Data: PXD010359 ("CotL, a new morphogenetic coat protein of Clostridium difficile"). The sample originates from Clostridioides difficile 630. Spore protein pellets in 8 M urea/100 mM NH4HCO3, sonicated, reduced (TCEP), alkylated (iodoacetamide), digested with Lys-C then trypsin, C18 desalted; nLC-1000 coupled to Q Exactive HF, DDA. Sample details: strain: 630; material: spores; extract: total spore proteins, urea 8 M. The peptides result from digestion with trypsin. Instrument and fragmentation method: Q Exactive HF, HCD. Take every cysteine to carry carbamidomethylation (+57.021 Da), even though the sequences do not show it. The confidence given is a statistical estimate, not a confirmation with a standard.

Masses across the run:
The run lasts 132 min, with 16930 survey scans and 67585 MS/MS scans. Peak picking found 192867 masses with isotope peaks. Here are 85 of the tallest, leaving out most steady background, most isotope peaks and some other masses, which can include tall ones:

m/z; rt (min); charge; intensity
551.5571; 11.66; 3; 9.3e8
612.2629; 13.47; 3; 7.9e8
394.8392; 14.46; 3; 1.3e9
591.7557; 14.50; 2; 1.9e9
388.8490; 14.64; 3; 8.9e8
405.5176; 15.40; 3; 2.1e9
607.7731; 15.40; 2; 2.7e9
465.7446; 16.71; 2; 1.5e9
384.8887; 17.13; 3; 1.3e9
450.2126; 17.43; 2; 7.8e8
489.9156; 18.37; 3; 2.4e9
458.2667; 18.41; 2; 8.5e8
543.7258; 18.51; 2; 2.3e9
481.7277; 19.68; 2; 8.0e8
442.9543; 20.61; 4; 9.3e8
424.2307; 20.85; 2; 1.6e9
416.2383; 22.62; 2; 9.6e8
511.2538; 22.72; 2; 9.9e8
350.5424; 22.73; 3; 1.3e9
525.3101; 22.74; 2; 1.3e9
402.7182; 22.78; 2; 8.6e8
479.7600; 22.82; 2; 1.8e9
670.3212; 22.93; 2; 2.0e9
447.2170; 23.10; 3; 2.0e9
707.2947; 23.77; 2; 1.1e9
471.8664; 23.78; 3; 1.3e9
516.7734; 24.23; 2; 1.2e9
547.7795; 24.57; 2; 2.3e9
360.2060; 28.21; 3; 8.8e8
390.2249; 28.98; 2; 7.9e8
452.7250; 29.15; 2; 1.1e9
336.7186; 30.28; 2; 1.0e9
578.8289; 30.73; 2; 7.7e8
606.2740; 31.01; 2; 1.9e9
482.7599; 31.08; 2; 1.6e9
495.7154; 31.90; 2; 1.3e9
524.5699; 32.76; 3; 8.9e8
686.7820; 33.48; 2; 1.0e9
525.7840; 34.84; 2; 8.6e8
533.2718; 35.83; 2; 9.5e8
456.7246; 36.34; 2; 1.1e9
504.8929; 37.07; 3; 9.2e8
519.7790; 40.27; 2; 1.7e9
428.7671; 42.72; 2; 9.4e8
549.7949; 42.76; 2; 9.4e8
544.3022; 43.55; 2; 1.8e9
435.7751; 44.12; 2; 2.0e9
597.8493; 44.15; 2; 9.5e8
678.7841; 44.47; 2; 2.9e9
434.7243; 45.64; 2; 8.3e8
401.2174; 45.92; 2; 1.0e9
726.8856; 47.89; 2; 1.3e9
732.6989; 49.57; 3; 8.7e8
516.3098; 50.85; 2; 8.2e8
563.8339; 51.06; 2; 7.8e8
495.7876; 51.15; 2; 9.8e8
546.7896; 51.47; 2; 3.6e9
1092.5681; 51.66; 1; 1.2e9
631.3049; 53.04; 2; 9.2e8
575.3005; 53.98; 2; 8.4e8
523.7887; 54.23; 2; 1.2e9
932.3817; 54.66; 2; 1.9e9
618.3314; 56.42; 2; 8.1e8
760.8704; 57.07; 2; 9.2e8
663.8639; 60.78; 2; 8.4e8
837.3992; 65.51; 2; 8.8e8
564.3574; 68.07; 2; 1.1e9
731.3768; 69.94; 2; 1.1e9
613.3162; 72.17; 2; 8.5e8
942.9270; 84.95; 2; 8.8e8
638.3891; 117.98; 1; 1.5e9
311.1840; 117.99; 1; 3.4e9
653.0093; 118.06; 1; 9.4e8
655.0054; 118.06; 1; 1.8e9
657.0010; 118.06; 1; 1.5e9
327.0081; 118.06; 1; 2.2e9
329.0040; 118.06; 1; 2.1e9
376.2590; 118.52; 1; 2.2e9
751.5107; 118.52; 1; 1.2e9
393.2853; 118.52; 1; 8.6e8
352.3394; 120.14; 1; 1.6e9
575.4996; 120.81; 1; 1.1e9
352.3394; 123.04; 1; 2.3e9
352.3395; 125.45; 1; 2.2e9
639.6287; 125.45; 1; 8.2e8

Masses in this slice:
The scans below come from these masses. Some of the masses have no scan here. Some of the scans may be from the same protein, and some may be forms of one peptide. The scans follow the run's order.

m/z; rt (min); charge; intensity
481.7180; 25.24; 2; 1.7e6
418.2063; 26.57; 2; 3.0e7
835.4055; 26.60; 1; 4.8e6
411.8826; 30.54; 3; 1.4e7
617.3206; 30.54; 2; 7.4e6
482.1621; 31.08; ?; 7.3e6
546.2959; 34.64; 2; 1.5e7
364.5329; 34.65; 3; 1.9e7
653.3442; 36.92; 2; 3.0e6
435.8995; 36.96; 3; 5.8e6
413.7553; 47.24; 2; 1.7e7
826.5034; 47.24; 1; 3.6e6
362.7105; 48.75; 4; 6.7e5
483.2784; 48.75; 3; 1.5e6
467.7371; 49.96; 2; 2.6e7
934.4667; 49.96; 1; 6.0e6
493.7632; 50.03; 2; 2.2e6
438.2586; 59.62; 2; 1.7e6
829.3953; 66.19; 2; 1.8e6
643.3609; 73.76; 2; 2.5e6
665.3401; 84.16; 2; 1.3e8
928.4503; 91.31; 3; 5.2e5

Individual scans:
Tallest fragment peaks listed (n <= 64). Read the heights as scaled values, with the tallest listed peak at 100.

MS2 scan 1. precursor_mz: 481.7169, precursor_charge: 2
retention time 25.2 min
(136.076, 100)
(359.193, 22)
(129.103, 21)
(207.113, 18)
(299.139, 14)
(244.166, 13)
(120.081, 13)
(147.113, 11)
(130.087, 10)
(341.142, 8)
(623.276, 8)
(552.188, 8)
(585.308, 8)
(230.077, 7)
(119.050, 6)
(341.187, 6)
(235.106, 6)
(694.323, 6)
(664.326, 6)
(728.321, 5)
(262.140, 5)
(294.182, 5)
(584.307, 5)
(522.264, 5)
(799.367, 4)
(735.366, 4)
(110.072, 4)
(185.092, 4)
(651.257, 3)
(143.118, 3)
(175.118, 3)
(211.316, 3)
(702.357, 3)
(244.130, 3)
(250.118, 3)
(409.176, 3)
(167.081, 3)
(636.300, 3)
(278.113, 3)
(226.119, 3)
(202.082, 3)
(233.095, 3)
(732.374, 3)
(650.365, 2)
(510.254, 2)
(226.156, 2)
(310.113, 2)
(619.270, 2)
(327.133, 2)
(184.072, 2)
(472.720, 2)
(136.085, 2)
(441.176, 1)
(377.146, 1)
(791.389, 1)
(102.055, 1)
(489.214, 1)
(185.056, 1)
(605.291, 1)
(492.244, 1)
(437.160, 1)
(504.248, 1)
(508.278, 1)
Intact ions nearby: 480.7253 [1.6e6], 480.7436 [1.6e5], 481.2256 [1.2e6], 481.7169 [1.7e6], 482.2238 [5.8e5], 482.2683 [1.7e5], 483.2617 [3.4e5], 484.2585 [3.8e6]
Proposed peptides: {"YYNYDPK": "99%"}
Ion assignments:
imm. Y	136.076
y3+	359.193
y1-H2O+	129.103
a2+	299.139
y2+	244.166
y1+	147.113
y1-NH3+	130.087
y3-H2O+	341.187
y4+	522.264
y6+	799.367
int(YN-CO)	250.118
y5+	636.300
int(YN)	278.113
y2-H2O+	226.156
y5-NH3+	619.270
b2+	327.133
b3+	441.176
y4-H2O+	504.248

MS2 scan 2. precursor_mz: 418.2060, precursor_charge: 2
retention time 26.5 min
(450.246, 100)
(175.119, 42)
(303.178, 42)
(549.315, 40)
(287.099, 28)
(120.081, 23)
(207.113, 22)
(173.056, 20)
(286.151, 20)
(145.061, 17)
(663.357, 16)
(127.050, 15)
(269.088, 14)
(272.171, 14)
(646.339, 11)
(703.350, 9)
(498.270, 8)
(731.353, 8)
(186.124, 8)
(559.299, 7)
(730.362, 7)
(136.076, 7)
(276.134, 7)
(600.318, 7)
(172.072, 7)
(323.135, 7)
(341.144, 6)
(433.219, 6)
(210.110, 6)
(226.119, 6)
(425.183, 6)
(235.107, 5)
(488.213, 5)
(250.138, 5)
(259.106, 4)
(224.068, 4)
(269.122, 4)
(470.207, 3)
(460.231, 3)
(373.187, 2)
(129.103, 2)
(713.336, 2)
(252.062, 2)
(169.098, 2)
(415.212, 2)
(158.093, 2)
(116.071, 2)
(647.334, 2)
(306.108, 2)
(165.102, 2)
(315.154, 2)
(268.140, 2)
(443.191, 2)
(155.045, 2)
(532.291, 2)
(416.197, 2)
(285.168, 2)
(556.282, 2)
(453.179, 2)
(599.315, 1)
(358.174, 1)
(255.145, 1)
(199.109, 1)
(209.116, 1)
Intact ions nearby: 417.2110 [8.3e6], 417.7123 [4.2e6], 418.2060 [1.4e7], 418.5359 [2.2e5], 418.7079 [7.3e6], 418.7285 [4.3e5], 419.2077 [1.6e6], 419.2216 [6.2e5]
Proposed peptides: {"DGNVFQR": "99%"}
Ion assignments:
y3+	450.246
y1+	175.119
y2+	303.178
y4+	549.315
b3+	287.099
imm. F	120.081
b2+	173.056
y2-NH3+	286.151
a2+	145.061
y5+	663.357
b3-H2O+	269.088
y6-NH3+	703.350
int(FQ)	276.134
int(GN)	172.072
y3-NH3+	433.219
a3+	259.106
y1-NH3+	158.093
b2-H2O+	155.045
y4-NH3+	532.291
y2-H2O+	285.168

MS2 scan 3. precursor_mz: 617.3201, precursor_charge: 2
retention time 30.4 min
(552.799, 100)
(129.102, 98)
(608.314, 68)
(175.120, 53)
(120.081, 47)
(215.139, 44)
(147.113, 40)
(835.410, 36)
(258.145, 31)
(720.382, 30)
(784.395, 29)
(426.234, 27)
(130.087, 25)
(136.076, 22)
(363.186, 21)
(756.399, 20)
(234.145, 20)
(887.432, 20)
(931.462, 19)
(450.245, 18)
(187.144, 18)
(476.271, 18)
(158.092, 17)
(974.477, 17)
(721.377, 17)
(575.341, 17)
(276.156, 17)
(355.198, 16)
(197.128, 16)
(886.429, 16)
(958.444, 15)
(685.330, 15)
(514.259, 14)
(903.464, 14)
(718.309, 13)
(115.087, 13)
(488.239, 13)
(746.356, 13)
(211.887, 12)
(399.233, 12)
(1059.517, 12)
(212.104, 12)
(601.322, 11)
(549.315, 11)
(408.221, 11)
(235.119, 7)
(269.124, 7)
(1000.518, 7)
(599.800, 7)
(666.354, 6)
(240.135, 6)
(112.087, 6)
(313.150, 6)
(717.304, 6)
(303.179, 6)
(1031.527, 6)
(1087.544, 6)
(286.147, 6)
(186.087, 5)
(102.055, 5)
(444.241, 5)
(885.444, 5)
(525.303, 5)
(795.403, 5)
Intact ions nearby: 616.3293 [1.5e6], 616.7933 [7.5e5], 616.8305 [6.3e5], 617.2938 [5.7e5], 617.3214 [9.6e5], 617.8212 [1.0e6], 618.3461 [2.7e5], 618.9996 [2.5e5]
Relative to scan 2, this peptide measures about 398.23 Da heavier. The peaks in common include that scan's y1+, y2+, y3+ and y4+. Moved by the same mass: scan 2's b3+ to 685.330 (b6+ here).
Proposed peptides: {"EIRDGNVFQR": "99%"}
Ion assignments:
y9++	552.799
precursor-H2O++	608.314
y1+	175.120
imm. F	120.081
a2+	215.139
y7+	835.410
y6+	720.382
b7+	784.395
a7+	756.399
b8+	931.462
y3+	450.245
y1-NH3+	158.092
y8-NH3+	974.477
b6+	685.330
b4+	514.259
a8+	903.464
b3+	399.233
b9+	1059.517
y4+	549.315
imm. R-NH3	112.087
y2+	303.179
a9+	1031.527
y9-NH3+	1087.544
b5++	286.147
a1+	102.055

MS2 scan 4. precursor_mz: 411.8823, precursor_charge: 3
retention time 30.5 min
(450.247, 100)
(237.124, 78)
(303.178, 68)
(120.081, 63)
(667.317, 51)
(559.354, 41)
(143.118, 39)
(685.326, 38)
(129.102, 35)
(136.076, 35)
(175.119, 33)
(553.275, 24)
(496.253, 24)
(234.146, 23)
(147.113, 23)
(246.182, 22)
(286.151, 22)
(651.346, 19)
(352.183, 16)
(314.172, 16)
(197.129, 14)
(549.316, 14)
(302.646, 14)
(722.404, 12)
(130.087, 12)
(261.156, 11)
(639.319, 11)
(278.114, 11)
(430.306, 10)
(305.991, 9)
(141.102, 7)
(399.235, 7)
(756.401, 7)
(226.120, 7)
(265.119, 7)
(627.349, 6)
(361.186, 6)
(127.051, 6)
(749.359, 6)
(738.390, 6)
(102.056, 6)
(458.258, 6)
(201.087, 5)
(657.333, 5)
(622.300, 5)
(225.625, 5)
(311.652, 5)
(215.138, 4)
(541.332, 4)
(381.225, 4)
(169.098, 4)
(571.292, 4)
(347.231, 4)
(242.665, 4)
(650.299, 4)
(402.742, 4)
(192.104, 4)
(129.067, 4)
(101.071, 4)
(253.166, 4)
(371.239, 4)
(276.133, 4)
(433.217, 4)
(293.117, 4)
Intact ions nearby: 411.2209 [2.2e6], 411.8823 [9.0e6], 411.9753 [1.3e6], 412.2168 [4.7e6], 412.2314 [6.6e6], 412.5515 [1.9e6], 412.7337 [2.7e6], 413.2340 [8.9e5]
The same neutral mass as scan 3, in a different charge state and at about the same time. The peaks in common include that scan's b3+, b6+, y1+, y2+, y3+ and y4+.
Proposed peptides: {"EIRDGNVFQR": "99%"}
Ion assignments:
y3+	450.247
y2+	303.178
imm. F	120.081
b6-H2O+	667.317
b6+	685.326
y1+	175.119
b5-H2O+	553.275
y8++	496.253
y6-NH3++	352.183
y4+	549.316
b3+	399.235
int(NVF)	361.186
a1+	102.056
a6+	657.333
y3++	225.625
a2+	215.138
b3-H2O+	381.225
imm. Q	101.071
a3+	371.239
int(FQ)	276.133
y3-NH3+	433.217

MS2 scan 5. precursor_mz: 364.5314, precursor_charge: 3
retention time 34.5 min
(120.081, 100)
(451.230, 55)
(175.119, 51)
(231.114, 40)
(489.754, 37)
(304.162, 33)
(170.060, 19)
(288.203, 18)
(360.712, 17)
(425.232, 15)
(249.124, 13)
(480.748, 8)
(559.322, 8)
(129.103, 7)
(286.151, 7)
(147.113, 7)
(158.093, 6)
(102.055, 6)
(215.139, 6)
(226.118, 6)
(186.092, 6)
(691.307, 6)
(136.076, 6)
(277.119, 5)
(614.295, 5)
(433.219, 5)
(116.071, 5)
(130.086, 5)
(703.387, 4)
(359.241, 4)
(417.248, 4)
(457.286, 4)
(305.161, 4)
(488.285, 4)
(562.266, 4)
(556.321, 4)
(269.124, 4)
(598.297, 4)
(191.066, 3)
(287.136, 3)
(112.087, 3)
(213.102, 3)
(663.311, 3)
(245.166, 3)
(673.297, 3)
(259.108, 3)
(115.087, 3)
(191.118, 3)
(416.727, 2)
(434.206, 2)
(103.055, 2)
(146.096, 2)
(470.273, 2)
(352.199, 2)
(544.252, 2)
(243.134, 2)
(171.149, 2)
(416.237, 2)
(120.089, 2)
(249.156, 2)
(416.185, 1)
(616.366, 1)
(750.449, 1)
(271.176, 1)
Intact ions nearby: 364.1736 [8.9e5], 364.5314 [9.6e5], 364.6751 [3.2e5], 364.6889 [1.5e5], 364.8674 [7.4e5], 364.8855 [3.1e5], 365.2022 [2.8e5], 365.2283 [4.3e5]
Proposed peptides: {"LEEFREIR": "99%"}
Ion assignments:
imm. F	120.081
y1+	175.119
y7++	489.754
y2+	288.203
y5++	360.712
y6++	425.232
int(EF-CO)	249.124
y7-H2O++	480.748
int(RE)	286.151
y1-NH3+	158.093
imm. E	102.055
a2+	215.139
int(EF)	277.119
int(EFR)	433.219
y5-NH3+	703.387
y3+	417.248
int(EEFR)	562.266
y4-NH3+	556.321
imm. R-NH3	112.087
int(EF-H2O)	259.108
y5-NH3++	352.199
b2+	243.134
y2-NH3+	271.176

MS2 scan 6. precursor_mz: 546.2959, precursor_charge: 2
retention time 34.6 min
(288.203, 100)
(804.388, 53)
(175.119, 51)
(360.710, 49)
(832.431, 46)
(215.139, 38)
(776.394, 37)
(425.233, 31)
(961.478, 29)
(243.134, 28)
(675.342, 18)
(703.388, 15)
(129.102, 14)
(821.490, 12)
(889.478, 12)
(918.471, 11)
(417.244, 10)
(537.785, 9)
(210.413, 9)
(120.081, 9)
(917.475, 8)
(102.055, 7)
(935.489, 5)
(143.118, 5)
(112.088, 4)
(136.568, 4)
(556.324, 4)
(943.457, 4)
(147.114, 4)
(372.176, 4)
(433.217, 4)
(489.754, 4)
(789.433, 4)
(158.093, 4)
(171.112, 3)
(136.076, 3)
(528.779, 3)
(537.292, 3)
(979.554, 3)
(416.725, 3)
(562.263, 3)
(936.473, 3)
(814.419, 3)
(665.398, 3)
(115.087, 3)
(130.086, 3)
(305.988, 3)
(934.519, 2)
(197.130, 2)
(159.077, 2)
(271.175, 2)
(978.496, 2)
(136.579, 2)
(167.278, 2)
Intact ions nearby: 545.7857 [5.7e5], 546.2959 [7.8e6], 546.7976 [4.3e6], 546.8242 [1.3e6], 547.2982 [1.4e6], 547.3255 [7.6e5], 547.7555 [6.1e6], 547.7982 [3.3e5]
The same neutral mass as scan 5, at another charge and at about the same time. Recurring here: that scan's b2+, y1+, y2+, y3+, y5++, y6++ and y7++.
Proposed peptides: {"LEEFREIR": "99%"}
Ion assignments:
y2+	288.203
b6+	804.388
y1+	175.119
y5++	360.710
y6-NH3+	832.431
a2+	215.139
a6+	776.394
y6++	425.233
y7-NH3+	961.478
b2+	243.134
b5+	675.342
y5-NH3+	703.388
a7+	889.478
y3+	417.244
precursor-NH3++	537.785
imm. F	120.081
b7+	917.475
imm. E	102.055
imm. R-NH3	112.088
y4-NH3+	556.324
b3+	372.176
int(EFR)	433.217
y7++	489.754
y1-NH3+	158.093
precursor-H2O++	537.292
int(EEFR)	562.263
y2-NH3+	271.175
y7+	978.496

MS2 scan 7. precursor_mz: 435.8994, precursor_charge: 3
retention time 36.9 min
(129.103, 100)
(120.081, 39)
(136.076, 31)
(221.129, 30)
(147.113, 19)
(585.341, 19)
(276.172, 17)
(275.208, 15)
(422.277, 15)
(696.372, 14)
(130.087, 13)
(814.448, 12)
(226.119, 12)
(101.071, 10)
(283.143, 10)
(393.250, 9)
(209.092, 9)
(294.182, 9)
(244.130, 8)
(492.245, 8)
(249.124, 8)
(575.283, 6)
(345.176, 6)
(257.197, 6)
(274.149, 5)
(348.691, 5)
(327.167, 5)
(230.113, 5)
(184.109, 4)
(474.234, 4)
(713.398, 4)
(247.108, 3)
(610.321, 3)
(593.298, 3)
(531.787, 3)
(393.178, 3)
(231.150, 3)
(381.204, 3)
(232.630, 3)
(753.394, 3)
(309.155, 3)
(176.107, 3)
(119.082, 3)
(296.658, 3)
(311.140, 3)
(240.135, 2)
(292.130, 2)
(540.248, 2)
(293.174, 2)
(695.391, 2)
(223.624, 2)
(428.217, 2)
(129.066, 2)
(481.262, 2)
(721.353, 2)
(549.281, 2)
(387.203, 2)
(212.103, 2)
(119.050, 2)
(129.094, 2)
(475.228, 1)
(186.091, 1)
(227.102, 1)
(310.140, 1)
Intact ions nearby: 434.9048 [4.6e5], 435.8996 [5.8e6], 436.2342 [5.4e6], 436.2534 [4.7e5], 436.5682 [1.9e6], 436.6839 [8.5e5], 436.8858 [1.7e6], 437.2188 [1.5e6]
Proposed peptides: {"DKTFTQYFKK": "99%"}
Ion assignments:
y1-H2O+	129.103
imm. F	120.081
imm. Y	136.076
int(TF-CO)	221.129
y1+	147.113
y4+	585.341
int(FK)	276.172
y2+	275.208
y3+	422.277
y5-NH3+	696.372
y1-NH3+	130.087
y6+	814.448
b2-H2O+	226.119
imm. Q	101.071
int(YF-CO)	283.143
b2+	244.130
b4+	492.245
int(TF)	249.124
b5-H2O+	575.283
b3+	345.176
y2-H2O+	257.197
y5-NH3++	348.691
b3-H2O+	327.167
int(TQ)	230.113
b4-H2O+	474.234
y5+	713.398
b5+	593.298
y8++	531.787
int(TQY)	393.178
int(YF)	311.140
int(QY)	292.130
int(FTQY)	540.248
y4++	293.174
y7++	481.262
b6+	721.353
int(TQ-H2O)	212.103
b2-NH3+	227.102

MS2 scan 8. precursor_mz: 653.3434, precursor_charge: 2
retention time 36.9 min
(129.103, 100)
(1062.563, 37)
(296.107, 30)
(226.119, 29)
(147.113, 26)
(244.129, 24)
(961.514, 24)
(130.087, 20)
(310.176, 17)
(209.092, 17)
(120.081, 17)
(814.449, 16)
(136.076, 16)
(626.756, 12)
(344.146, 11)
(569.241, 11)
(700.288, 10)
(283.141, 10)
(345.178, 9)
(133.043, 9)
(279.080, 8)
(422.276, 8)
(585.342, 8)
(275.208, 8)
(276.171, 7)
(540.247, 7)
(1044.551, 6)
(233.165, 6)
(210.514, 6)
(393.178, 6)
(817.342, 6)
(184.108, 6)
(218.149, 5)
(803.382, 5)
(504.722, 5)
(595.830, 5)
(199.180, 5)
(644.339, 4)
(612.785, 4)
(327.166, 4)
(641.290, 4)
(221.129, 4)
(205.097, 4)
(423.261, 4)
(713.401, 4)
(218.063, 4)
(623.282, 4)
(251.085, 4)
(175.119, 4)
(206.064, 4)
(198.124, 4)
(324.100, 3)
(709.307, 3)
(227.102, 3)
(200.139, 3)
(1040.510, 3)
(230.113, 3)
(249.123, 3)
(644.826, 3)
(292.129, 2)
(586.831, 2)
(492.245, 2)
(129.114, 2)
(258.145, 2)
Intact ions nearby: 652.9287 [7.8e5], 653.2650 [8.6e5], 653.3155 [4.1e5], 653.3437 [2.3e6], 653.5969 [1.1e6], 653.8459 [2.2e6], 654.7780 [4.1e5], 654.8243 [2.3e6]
Same neutral mass as scan 7, at another charge and at about the same time. The peaks in common include that scan's b3+, b4+, y1+, y2+, y3+, y4+, y5+ and y6+.
Proposed peptides: {"DKTFTQYFKK": "99%"}
Ion assignments:
y1-H2O+	129.103
y8+	1062.563
b2-H2O+	226.119
y1+	147.113
b2+	244.129
y7+	961.514
y1-NH3+	130.087
imm. F	120.081
y6+	814.449
imm. Y	136.076
b3+	345.178
y3+	422.276
y4+	585.342
y2+	275.208
int(FK)	276.171
int(FTQY)	540.247
y8-H2O+	1044.551
int(TQY)	393.178
y9++	595.830
precursor-H2O++	644.339
b3-H2O+	327.166
int(TF-CO)	221.129
y5+	713.401
b2-NH3+	227.102
int(TQ)	230.113
int(TF)	249.123
precursor-NH3++	644.826
int(QY)	292.129
y9-H2O++	586.831
b4+	492.245

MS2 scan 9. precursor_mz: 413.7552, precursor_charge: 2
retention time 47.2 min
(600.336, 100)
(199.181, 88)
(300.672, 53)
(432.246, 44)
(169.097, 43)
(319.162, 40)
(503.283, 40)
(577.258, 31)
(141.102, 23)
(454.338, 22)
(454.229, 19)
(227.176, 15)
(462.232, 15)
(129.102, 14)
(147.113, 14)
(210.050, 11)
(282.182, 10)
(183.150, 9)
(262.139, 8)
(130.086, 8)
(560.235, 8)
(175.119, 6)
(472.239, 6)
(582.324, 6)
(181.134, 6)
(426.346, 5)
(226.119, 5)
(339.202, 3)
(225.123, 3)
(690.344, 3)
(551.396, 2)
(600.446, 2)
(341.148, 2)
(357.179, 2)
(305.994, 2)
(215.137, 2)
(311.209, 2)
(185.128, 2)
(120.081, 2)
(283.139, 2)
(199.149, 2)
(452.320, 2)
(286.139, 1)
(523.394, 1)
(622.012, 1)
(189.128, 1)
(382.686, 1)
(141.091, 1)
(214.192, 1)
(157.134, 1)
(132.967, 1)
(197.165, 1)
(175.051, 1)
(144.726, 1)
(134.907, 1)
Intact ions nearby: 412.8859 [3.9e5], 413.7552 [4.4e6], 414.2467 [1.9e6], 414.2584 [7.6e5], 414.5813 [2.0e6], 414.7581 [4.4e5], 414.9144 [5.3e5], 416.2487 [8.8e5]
Proposed peptides: {"LLPAIGDK": "99%"}
Ion assignments:
y6+	600.336
a2+	199.181
y6++	300.672
y4+	432.246
int(PA)	169.097
y3+	319.162
y5+	503.283
int(PA-CO)	141.102
int(PAIGD)	454.229
b2+	227.176
y1-H2O+	129.102
y1+	147.113
int(LPA)	282.182
y2+	262.139
y1-NH3+	130.086
y6-H2O+	582.324
int(PAIG)	339.202
int(AIGD)	357.179
int(AI)	185.128
int(IGD)	286.139
int(AI-CO)	157.134
Further peaks fit a co-eluting peptide: KILVPIDGTER [z=3] - y1+ 175.119, b4+ 454.338, y4+ 462.232, b5+ 551.396, y5+ 577.258, y6+ 690.344

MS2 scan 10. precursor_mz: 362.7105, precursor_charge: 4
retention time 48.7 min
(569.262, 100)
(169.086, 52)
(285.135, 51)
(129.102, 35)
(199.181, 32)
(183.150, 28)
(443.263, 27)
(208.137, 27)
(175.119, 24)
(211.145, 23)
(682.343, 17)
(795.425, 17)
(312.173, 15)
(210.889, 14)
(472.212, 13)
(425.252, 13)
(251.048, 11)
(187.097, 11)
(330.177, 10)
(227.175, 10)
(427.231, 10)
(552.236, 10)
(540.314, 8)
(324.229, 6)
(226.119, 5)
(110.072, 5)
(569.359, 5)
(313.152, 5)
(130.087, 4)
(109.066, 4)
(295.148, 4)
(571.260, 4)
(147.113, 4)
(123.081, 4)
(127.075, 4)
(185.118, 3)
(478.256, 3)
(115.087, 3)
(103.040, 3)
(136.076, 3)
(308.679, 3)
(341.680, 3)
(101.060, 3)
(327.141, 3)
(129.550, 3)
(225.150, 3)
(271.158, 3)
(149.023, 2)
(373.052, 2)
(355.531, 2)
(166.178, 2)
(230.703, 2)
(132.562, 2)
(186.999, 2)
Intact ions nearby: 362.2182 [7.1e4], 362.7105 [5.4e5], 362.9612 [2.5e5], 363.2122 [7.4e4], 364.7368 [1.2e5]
Proposed peptides: {"SNKIPIIIPCHR": "99%"}
Ion assignments:
y4+	569.262
y4++	285.135
int(II-CO)	199.181
int(IP-CO)	183.150
b4+	443.263
y1+	175.119
int(IP)	211.145
y5+	682.343
y6+	795.425
y2+	312.173
y3+	472.212
b4-H2O+	425.252
b3+	330.177
int(II)	227.175
y4-NH3+	552.236
b5+	540.314
int(IPI)	324.229
imm. H	110.072
b3-NH3+	313.152
y2-NH3+	295.148
y5++	341.680

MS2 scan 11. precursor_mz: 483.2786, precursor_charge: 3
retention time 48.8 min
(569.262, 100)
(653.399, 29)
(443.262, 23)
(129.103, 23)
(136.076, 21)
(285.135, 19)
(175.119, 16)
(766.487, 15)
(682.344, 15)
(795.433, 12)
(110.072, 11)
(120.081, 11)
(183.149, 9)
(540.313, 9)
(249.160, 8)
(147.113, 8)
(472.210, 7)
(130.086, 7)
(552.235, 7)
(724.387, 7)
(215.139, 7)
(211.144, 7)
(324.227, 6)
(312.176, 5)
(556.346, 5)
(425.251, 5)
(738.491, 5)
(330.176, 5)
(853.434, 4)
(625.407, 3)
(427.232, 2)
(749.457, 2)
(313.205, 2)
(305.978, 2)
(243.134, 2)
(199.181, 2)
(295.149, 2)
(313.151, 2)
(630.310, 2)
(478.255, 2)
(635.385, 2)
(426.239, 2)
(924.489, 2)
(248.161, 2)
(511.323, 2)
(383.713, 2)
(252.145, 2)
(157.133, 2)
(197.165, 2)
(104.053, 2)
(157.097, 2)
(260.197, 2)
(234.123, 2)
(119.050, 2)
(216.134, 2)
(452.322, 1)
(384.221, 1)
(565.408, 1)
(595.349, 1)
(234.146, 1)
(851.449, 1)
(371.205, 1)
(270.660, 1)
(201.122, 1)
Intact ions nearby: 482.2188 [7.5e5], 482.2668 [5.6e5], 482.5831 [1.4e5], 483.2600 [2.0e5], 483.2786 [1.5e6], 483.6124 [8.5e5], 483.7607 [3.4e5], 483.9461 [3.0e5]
The same neutral mass as scan 10, at another charge and at about the same time. Recurring here: scan 10's b5+, y1+, y2+, y3+, y4+, y4++, y5+ and y6+.
Proposed peptides: {"SNKIPIIIPCHR": "98%"}
Ion assignments:
y4+	569.262
b6+	653.399
b4+	443.262
y4++	285.135
y1+	175.119
b7+	766.487
y5+	682.344
y6+	795.433
imm. H	110.072
int(IP-CO)	183.149
b5+	540.313
y3+	472.210
y4-NH3+	552.235
int(IP)	211.144
int(IPI)	324.227
y2+	312.176
b4-H2O+	425.251
a7+	738.491
b3+	330.176
a6+	625.407
b7-NH3+	749.457
y2-NH3+	295.149
b3-NH3+	313.151
b6-H2O+	635.385
b4-NH3+	426.239
int(KIPI)	452.322
b5++	270.660

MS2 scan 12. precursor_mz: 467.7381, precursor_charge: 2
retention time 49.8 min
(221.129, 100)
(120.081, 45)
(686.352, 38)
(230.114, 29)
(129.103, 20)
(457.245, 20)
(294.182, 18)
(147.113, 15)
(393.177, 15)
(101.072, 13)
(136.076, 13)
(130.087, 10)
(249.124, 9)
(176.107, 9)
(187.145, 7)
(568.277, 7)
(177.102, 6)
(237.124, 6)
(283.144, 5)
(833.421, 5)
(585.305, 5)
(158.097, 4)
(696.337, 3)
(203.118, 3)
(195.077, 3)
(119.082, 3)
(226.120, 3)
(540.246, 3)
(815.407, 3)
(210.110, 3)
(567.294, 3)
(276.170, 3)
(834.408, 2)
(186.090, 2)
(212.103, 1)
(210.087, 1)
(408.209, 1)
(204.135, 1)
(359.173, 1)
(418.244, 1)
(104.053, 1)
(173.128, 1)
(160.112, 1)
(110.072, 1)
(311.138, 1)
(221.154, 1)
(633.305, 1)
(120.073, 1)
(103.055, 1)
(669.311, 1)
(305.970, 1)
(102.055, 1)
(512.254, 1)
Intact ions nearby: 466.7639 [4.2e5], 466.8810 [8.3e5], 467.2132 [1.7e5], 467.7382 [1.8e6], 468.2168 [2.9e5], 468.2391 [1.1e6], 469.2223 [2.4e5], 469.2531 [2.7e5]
Proposed peptides: {"TFTQYFK": "99%"}
Ion assignments:
a2+	221.129
imm. F	120.081
y5+	686.352
int(TQ)	230.114
y1-H2O+	129.103
y3+	457.245
y2+	294.182
y1+	147.113
int(TQY)	393.177
imm. Q	101.072
imm. Y	136.076
y1-NH3+	130.087
b2+	249.124
y4-NH3+	568.277
int(YF-CO)	283.144
y6+	833.421
y4+	585.305
int(FTQY)	540.246
y6-H2O+	815.407
y4-H2O+	567.294
y2-H2O+	276.170
int(TQ-H2O)	212.103
y6-H2O++	408.209
int(YF)	311.138

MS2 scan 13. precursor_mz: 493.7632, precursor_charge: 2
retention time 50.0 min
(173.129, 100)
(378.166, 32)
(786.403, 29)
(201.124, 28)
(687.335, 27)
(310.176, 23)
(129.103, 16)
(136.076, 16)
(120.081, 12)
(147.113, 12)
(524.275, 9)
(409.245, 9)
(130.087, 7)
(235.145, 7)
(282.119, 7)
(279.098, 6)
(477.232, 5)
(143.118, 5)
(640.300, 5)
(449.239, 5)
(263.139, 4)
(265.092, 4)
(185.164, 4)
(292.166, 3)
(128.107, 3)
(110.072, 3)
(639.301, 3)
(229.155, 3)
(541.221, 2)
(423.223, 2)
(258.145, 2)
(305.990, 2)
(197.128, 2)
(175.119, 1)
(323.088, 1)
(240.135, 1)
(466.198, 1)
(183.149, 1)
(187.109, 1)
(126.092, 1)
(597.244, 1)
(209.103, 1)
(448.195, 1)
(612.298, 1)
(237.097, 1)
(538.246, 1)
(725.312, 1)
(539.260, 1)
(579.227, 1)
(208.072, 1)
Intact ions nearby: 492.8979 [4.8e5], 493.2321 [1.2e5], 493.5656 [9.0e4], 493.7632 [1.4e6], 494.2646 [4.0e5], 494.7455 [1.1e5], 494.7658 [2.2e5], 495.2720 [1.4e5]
Proposed peptides: {"SLVYDVYK": "99%"}
Ion assignments:
a2+	173.129
int(VYD)	378.166
y6+	786.403
b2+	201.124
y5+	687.335
y2+	310.176
y1-H2O+	129.103
imm. Y	136.076
y1+	147.113
y4+	524.275
y3+	409.245
y1-NH3+	130.087
int(VY-CO)	235.145
int(YD)	279.098
int(VYDV)	477.232
int(VY)	263.139
y2-H2O+	292.166

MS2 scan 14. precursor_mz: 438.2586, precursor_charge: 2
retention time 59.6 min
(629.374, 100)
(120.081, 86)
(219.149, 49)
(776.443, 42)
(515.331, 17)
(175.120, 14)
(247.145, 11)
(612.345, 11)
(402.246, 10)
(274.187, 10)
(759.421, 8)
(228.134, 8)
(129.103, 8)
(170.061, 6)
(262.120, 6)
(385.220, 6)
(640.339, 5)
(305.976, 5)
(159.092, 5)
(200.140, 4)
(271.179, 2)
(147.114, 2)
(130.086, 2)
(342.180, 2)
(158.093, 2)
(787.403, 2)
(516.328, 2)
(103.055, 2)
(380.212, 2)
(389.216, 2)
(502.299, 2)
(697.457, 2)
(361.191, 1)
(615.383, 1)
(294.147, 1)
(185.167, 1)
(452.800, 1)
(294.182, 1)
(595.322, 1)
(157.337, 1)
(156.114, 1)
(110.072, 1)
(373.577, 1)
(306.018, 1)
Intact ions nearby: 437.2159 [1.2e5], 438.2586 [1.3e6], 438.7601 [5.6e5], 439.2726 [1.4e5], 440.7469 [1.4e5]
Proposed peptides: {"VFNLNIR": "99%"}
Ion assignments:
y5+	629.374
imm. F	120.081
a2+	219.149
y6+	776.443
y4+	515.331
y1+	175.120
b2+	247.145
y5-NH3+	612.345
y3+	402.246
y6-NH3+	759.421
int(NL)	228.134
int(FN)	262.120
y3-NH3+	385.220
int(NL-CO)	200.140
y2-NH3+	271.179
int(NLN)	342.180
y1-NH3+	158.093
y6-NH3++	380.212
b3+	361.191

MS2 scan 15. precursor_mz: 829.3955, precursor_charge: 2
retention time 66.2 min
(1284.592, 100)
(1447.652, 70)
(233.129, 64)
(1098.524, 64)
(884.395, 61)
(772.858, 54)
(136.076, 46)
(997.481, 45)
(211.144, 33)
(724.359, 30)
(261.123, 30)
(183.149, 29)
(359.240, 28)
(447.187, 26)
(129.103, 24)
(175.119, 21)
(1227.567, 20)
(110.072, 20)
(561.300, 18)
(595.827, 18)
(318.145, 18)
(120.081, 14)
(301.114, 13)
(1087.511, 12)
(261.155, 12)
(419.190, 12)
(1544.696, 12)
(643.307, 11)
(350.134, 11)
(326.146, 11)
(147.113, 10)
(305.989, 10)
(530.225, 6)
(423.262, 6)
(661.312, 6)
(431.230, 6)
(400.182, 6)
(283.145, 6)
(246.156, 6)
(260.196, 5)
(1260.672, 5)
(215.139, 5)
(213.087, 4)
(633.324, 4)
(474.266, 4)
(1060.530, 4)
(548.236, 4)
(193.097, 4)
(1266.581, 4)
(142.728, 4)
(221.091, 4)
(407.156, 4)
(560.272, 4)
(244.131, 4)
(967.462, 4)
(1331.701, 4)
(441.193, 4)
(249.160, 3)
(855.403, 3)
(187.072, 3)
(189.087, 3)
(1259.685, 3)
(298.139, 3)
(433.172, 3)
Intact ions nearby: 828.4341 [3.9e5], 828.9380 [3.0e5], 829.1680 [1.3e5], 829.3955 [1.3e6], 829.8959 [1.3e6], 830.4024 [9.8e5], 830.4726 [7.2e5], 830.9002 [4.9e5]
Proposed peptides: {"IPYGETLCYSDIAR": "99%"}
Ion assignments:
y11+	1284.592
y12+	1447.652
int(PY-CO)	233.129
y9+	1098.524
y7+	884.395
y13++	772.858
imm. Y	136.076
y8+	997.481
b2+	211.144
y6+	724.359
int(PY)	261.123
a2+	183.149
y3+	359.240
int(PYGE)	447.187
y1+	175.119
y10+	1227.567
y5+	561.300
int(PYG)	318.145
y13+	1544.696
b6-H2O+	643.307
int(YGE)	350.134
b6+	661.312
b4+	431.230
y2+	246.156
int(TL)	215.139
a6+	633.324
y4+	474.266
int(PYGET)	548.236
int(YG-CO)	193.097
y11-H2O+	1266.581
int(YG)	221.091
b5+	560.272
int(GE)	187.072

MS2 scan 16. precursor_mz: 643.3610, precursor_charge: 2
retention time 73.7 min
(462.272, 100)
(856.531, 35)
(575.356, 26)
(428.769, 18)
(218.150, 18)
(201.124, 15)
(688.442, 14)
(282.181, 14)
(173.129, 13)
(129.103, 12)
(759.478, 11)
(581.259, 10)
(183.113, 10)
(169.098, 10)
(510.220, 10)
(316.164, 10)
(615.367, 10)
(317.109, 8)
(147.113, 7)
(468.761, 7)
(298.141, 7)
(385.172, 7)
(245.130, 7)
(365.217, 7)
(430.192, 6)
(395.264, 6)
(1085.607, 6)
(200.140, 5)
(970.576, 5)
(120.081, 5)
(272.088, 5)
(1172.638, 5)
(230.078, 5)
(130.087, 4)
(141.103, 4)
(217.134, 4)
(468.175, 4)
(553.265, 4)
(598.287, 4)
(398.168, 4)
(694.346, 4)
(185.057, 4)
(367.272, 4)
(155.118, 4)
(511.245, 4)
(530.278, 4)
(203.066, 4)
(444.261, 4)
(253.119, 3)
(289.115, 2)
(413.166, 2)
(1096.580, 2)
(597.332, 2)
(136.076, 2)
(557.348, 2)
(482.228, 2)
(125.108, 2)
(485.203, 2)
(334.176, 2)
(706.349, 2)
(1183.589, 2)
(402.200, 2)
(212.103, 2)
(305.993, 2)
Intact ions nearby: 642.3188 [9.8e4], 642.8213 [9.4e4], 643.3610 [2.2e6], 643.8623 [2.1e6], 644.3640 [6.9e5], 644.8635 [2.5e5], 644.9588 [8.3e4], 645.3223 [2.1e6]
Proposed peptides: {"LSDNPAIIPFAK": "99%"}
Ion assignments:
y4+	462.272
y8+	856.531
y5+	575.356
y8++	428.769
y2+	218.150
b2+	201.124
y6+	688.442
int(PAI)	282.181
a2+	173.129
y1-H2O+	129.103
y7+	759.478
b6-NH3+	581.259
b2-H2O+	183.113
int(PA)	169.098
b5-NH3+	510.220
int(PFA)	316.164
int(SDN)	317.109
y1+	147.113
b3-H2O+	298.141
int(PF)	245.130
y3+	365.217
b4+	430.192
int(PAII)	395.264
y10+	1085.607
y2-H2O+	200.140
y9+	970.576
imm. F	120.081
y11+	1172.638
int(DN)	230.078
y1-NH3+	130.087
int(PA-CO)	141.103
int(PF-CO)	217.134
b6+	598.287
int(DNPA)	398.168
b7-NH3+	694.346
int(SD-H2O)	185.057
int(SD)	203.066
y4-H2O+	444.261
b4-NH3+	413.166
a4+	402.200
int(NP)	212.103

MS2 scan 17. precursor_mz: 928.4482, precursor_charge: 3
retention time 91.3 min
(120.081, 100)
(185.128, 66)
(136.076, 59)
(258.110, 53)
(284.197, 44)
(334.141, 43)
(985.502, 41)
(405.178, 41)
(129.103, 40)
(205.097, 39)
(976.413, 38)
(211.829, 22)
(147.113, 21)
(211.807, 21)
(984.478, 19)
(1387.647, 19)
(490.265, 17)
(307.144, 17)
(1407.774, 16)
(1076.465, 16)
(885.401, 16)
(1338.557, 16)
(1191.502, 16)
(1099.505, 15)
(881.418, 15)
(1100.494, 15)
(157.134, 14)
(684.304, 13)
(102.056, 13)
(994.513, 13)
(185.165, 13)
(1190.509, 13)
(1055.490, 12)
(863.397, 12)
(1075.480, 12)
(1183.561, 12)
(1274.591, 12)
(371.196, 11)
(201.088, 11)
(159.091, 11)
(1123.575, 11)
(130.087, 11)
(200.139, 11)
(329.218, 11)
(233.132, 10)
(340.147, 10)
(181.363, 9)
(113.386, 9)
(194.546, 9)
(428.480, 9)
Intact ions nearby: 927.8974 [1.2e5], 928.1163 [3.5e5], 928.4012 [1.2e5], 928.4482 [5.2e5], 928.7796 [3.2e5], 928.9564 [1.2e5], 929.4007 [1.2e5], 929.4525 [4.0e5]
Proposed peptides: unidentified

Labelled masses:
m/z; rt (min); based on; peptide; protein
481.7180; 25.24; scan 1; YYNYDPK; Transporter gate domain protein (Q188W4)
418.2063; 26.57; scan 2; DGNVFQR; Transporter gate domain protein (Q188W4)
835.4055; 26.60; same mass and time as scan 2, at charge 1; DGNVFQR; Transporter gate domain protein (Q188W4)
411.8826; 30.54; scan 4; EIRDGNVFQR; Transporter gate domain protein (Q188W4)
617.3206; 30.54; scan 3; EIRDGNVFQR; Transporter gate domain protein (Q188W4)
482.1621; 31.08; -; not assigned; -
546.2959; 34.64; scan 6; LEEFREIR; Transporter gate domain protein (Q188W4)
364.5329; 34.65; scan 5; LEEFREIR; Transporter gate domain protein (Q188W4)
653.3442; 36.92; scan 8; DKTFTQYFKK; Transporter gate domain protein (Q188W4)
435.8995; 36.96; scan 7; DKTFTQYFKK; Transporter gate domain protein (Q188W4)
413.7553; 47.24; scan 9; LLPAIGDK; Transporter gate domain protein (Q188W4)
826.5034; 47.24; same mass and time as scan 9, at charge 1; LLPAIGDK; Transporter gate domain protein (Q188W4)
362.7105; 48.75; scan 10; SNKIPIIIPCHR; ogt2
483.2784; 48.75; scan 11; SNKIPIIIPCHR; ogt2
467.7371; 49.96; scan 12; TFTQYFK; Transporter gate domain protein (Q188W4)
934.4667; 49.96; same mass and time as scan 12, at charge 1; TFTQYFK; Transporter gate domain protein (Q188W4)
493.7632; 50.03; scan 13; SLVYDVYK; ogt2
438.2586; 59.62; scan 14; VFNLNIR; ogt2
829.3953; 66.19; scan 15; IPYGETLCYSDIAR; ogt2
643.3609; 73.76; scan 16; LSDNPAIIPFAK; Transporter gate domain protein (Q188W4)
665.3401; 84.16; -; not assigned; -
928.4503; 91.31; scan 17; not assigned; -

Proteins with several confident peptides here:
- Scans 1, 2, 3, 4, 5, 6, 7, 8, 9, 12 and 16: 8 peptides of Transporter gate domain protein (CD630_05190, Q188W4). These scans cover residues 109-130, 189-195, 209-223 and 281-288 of its 392 residues.
- Scans 10, 11, 13, 14 and 15: 4 peptides of methylated-DNA--[protein]-cysteine S-methyltransferase (ogt2, Q186Y0). These scans cover residues 2-9, 72-78, 95-108 and 125-136 of its 164 residues.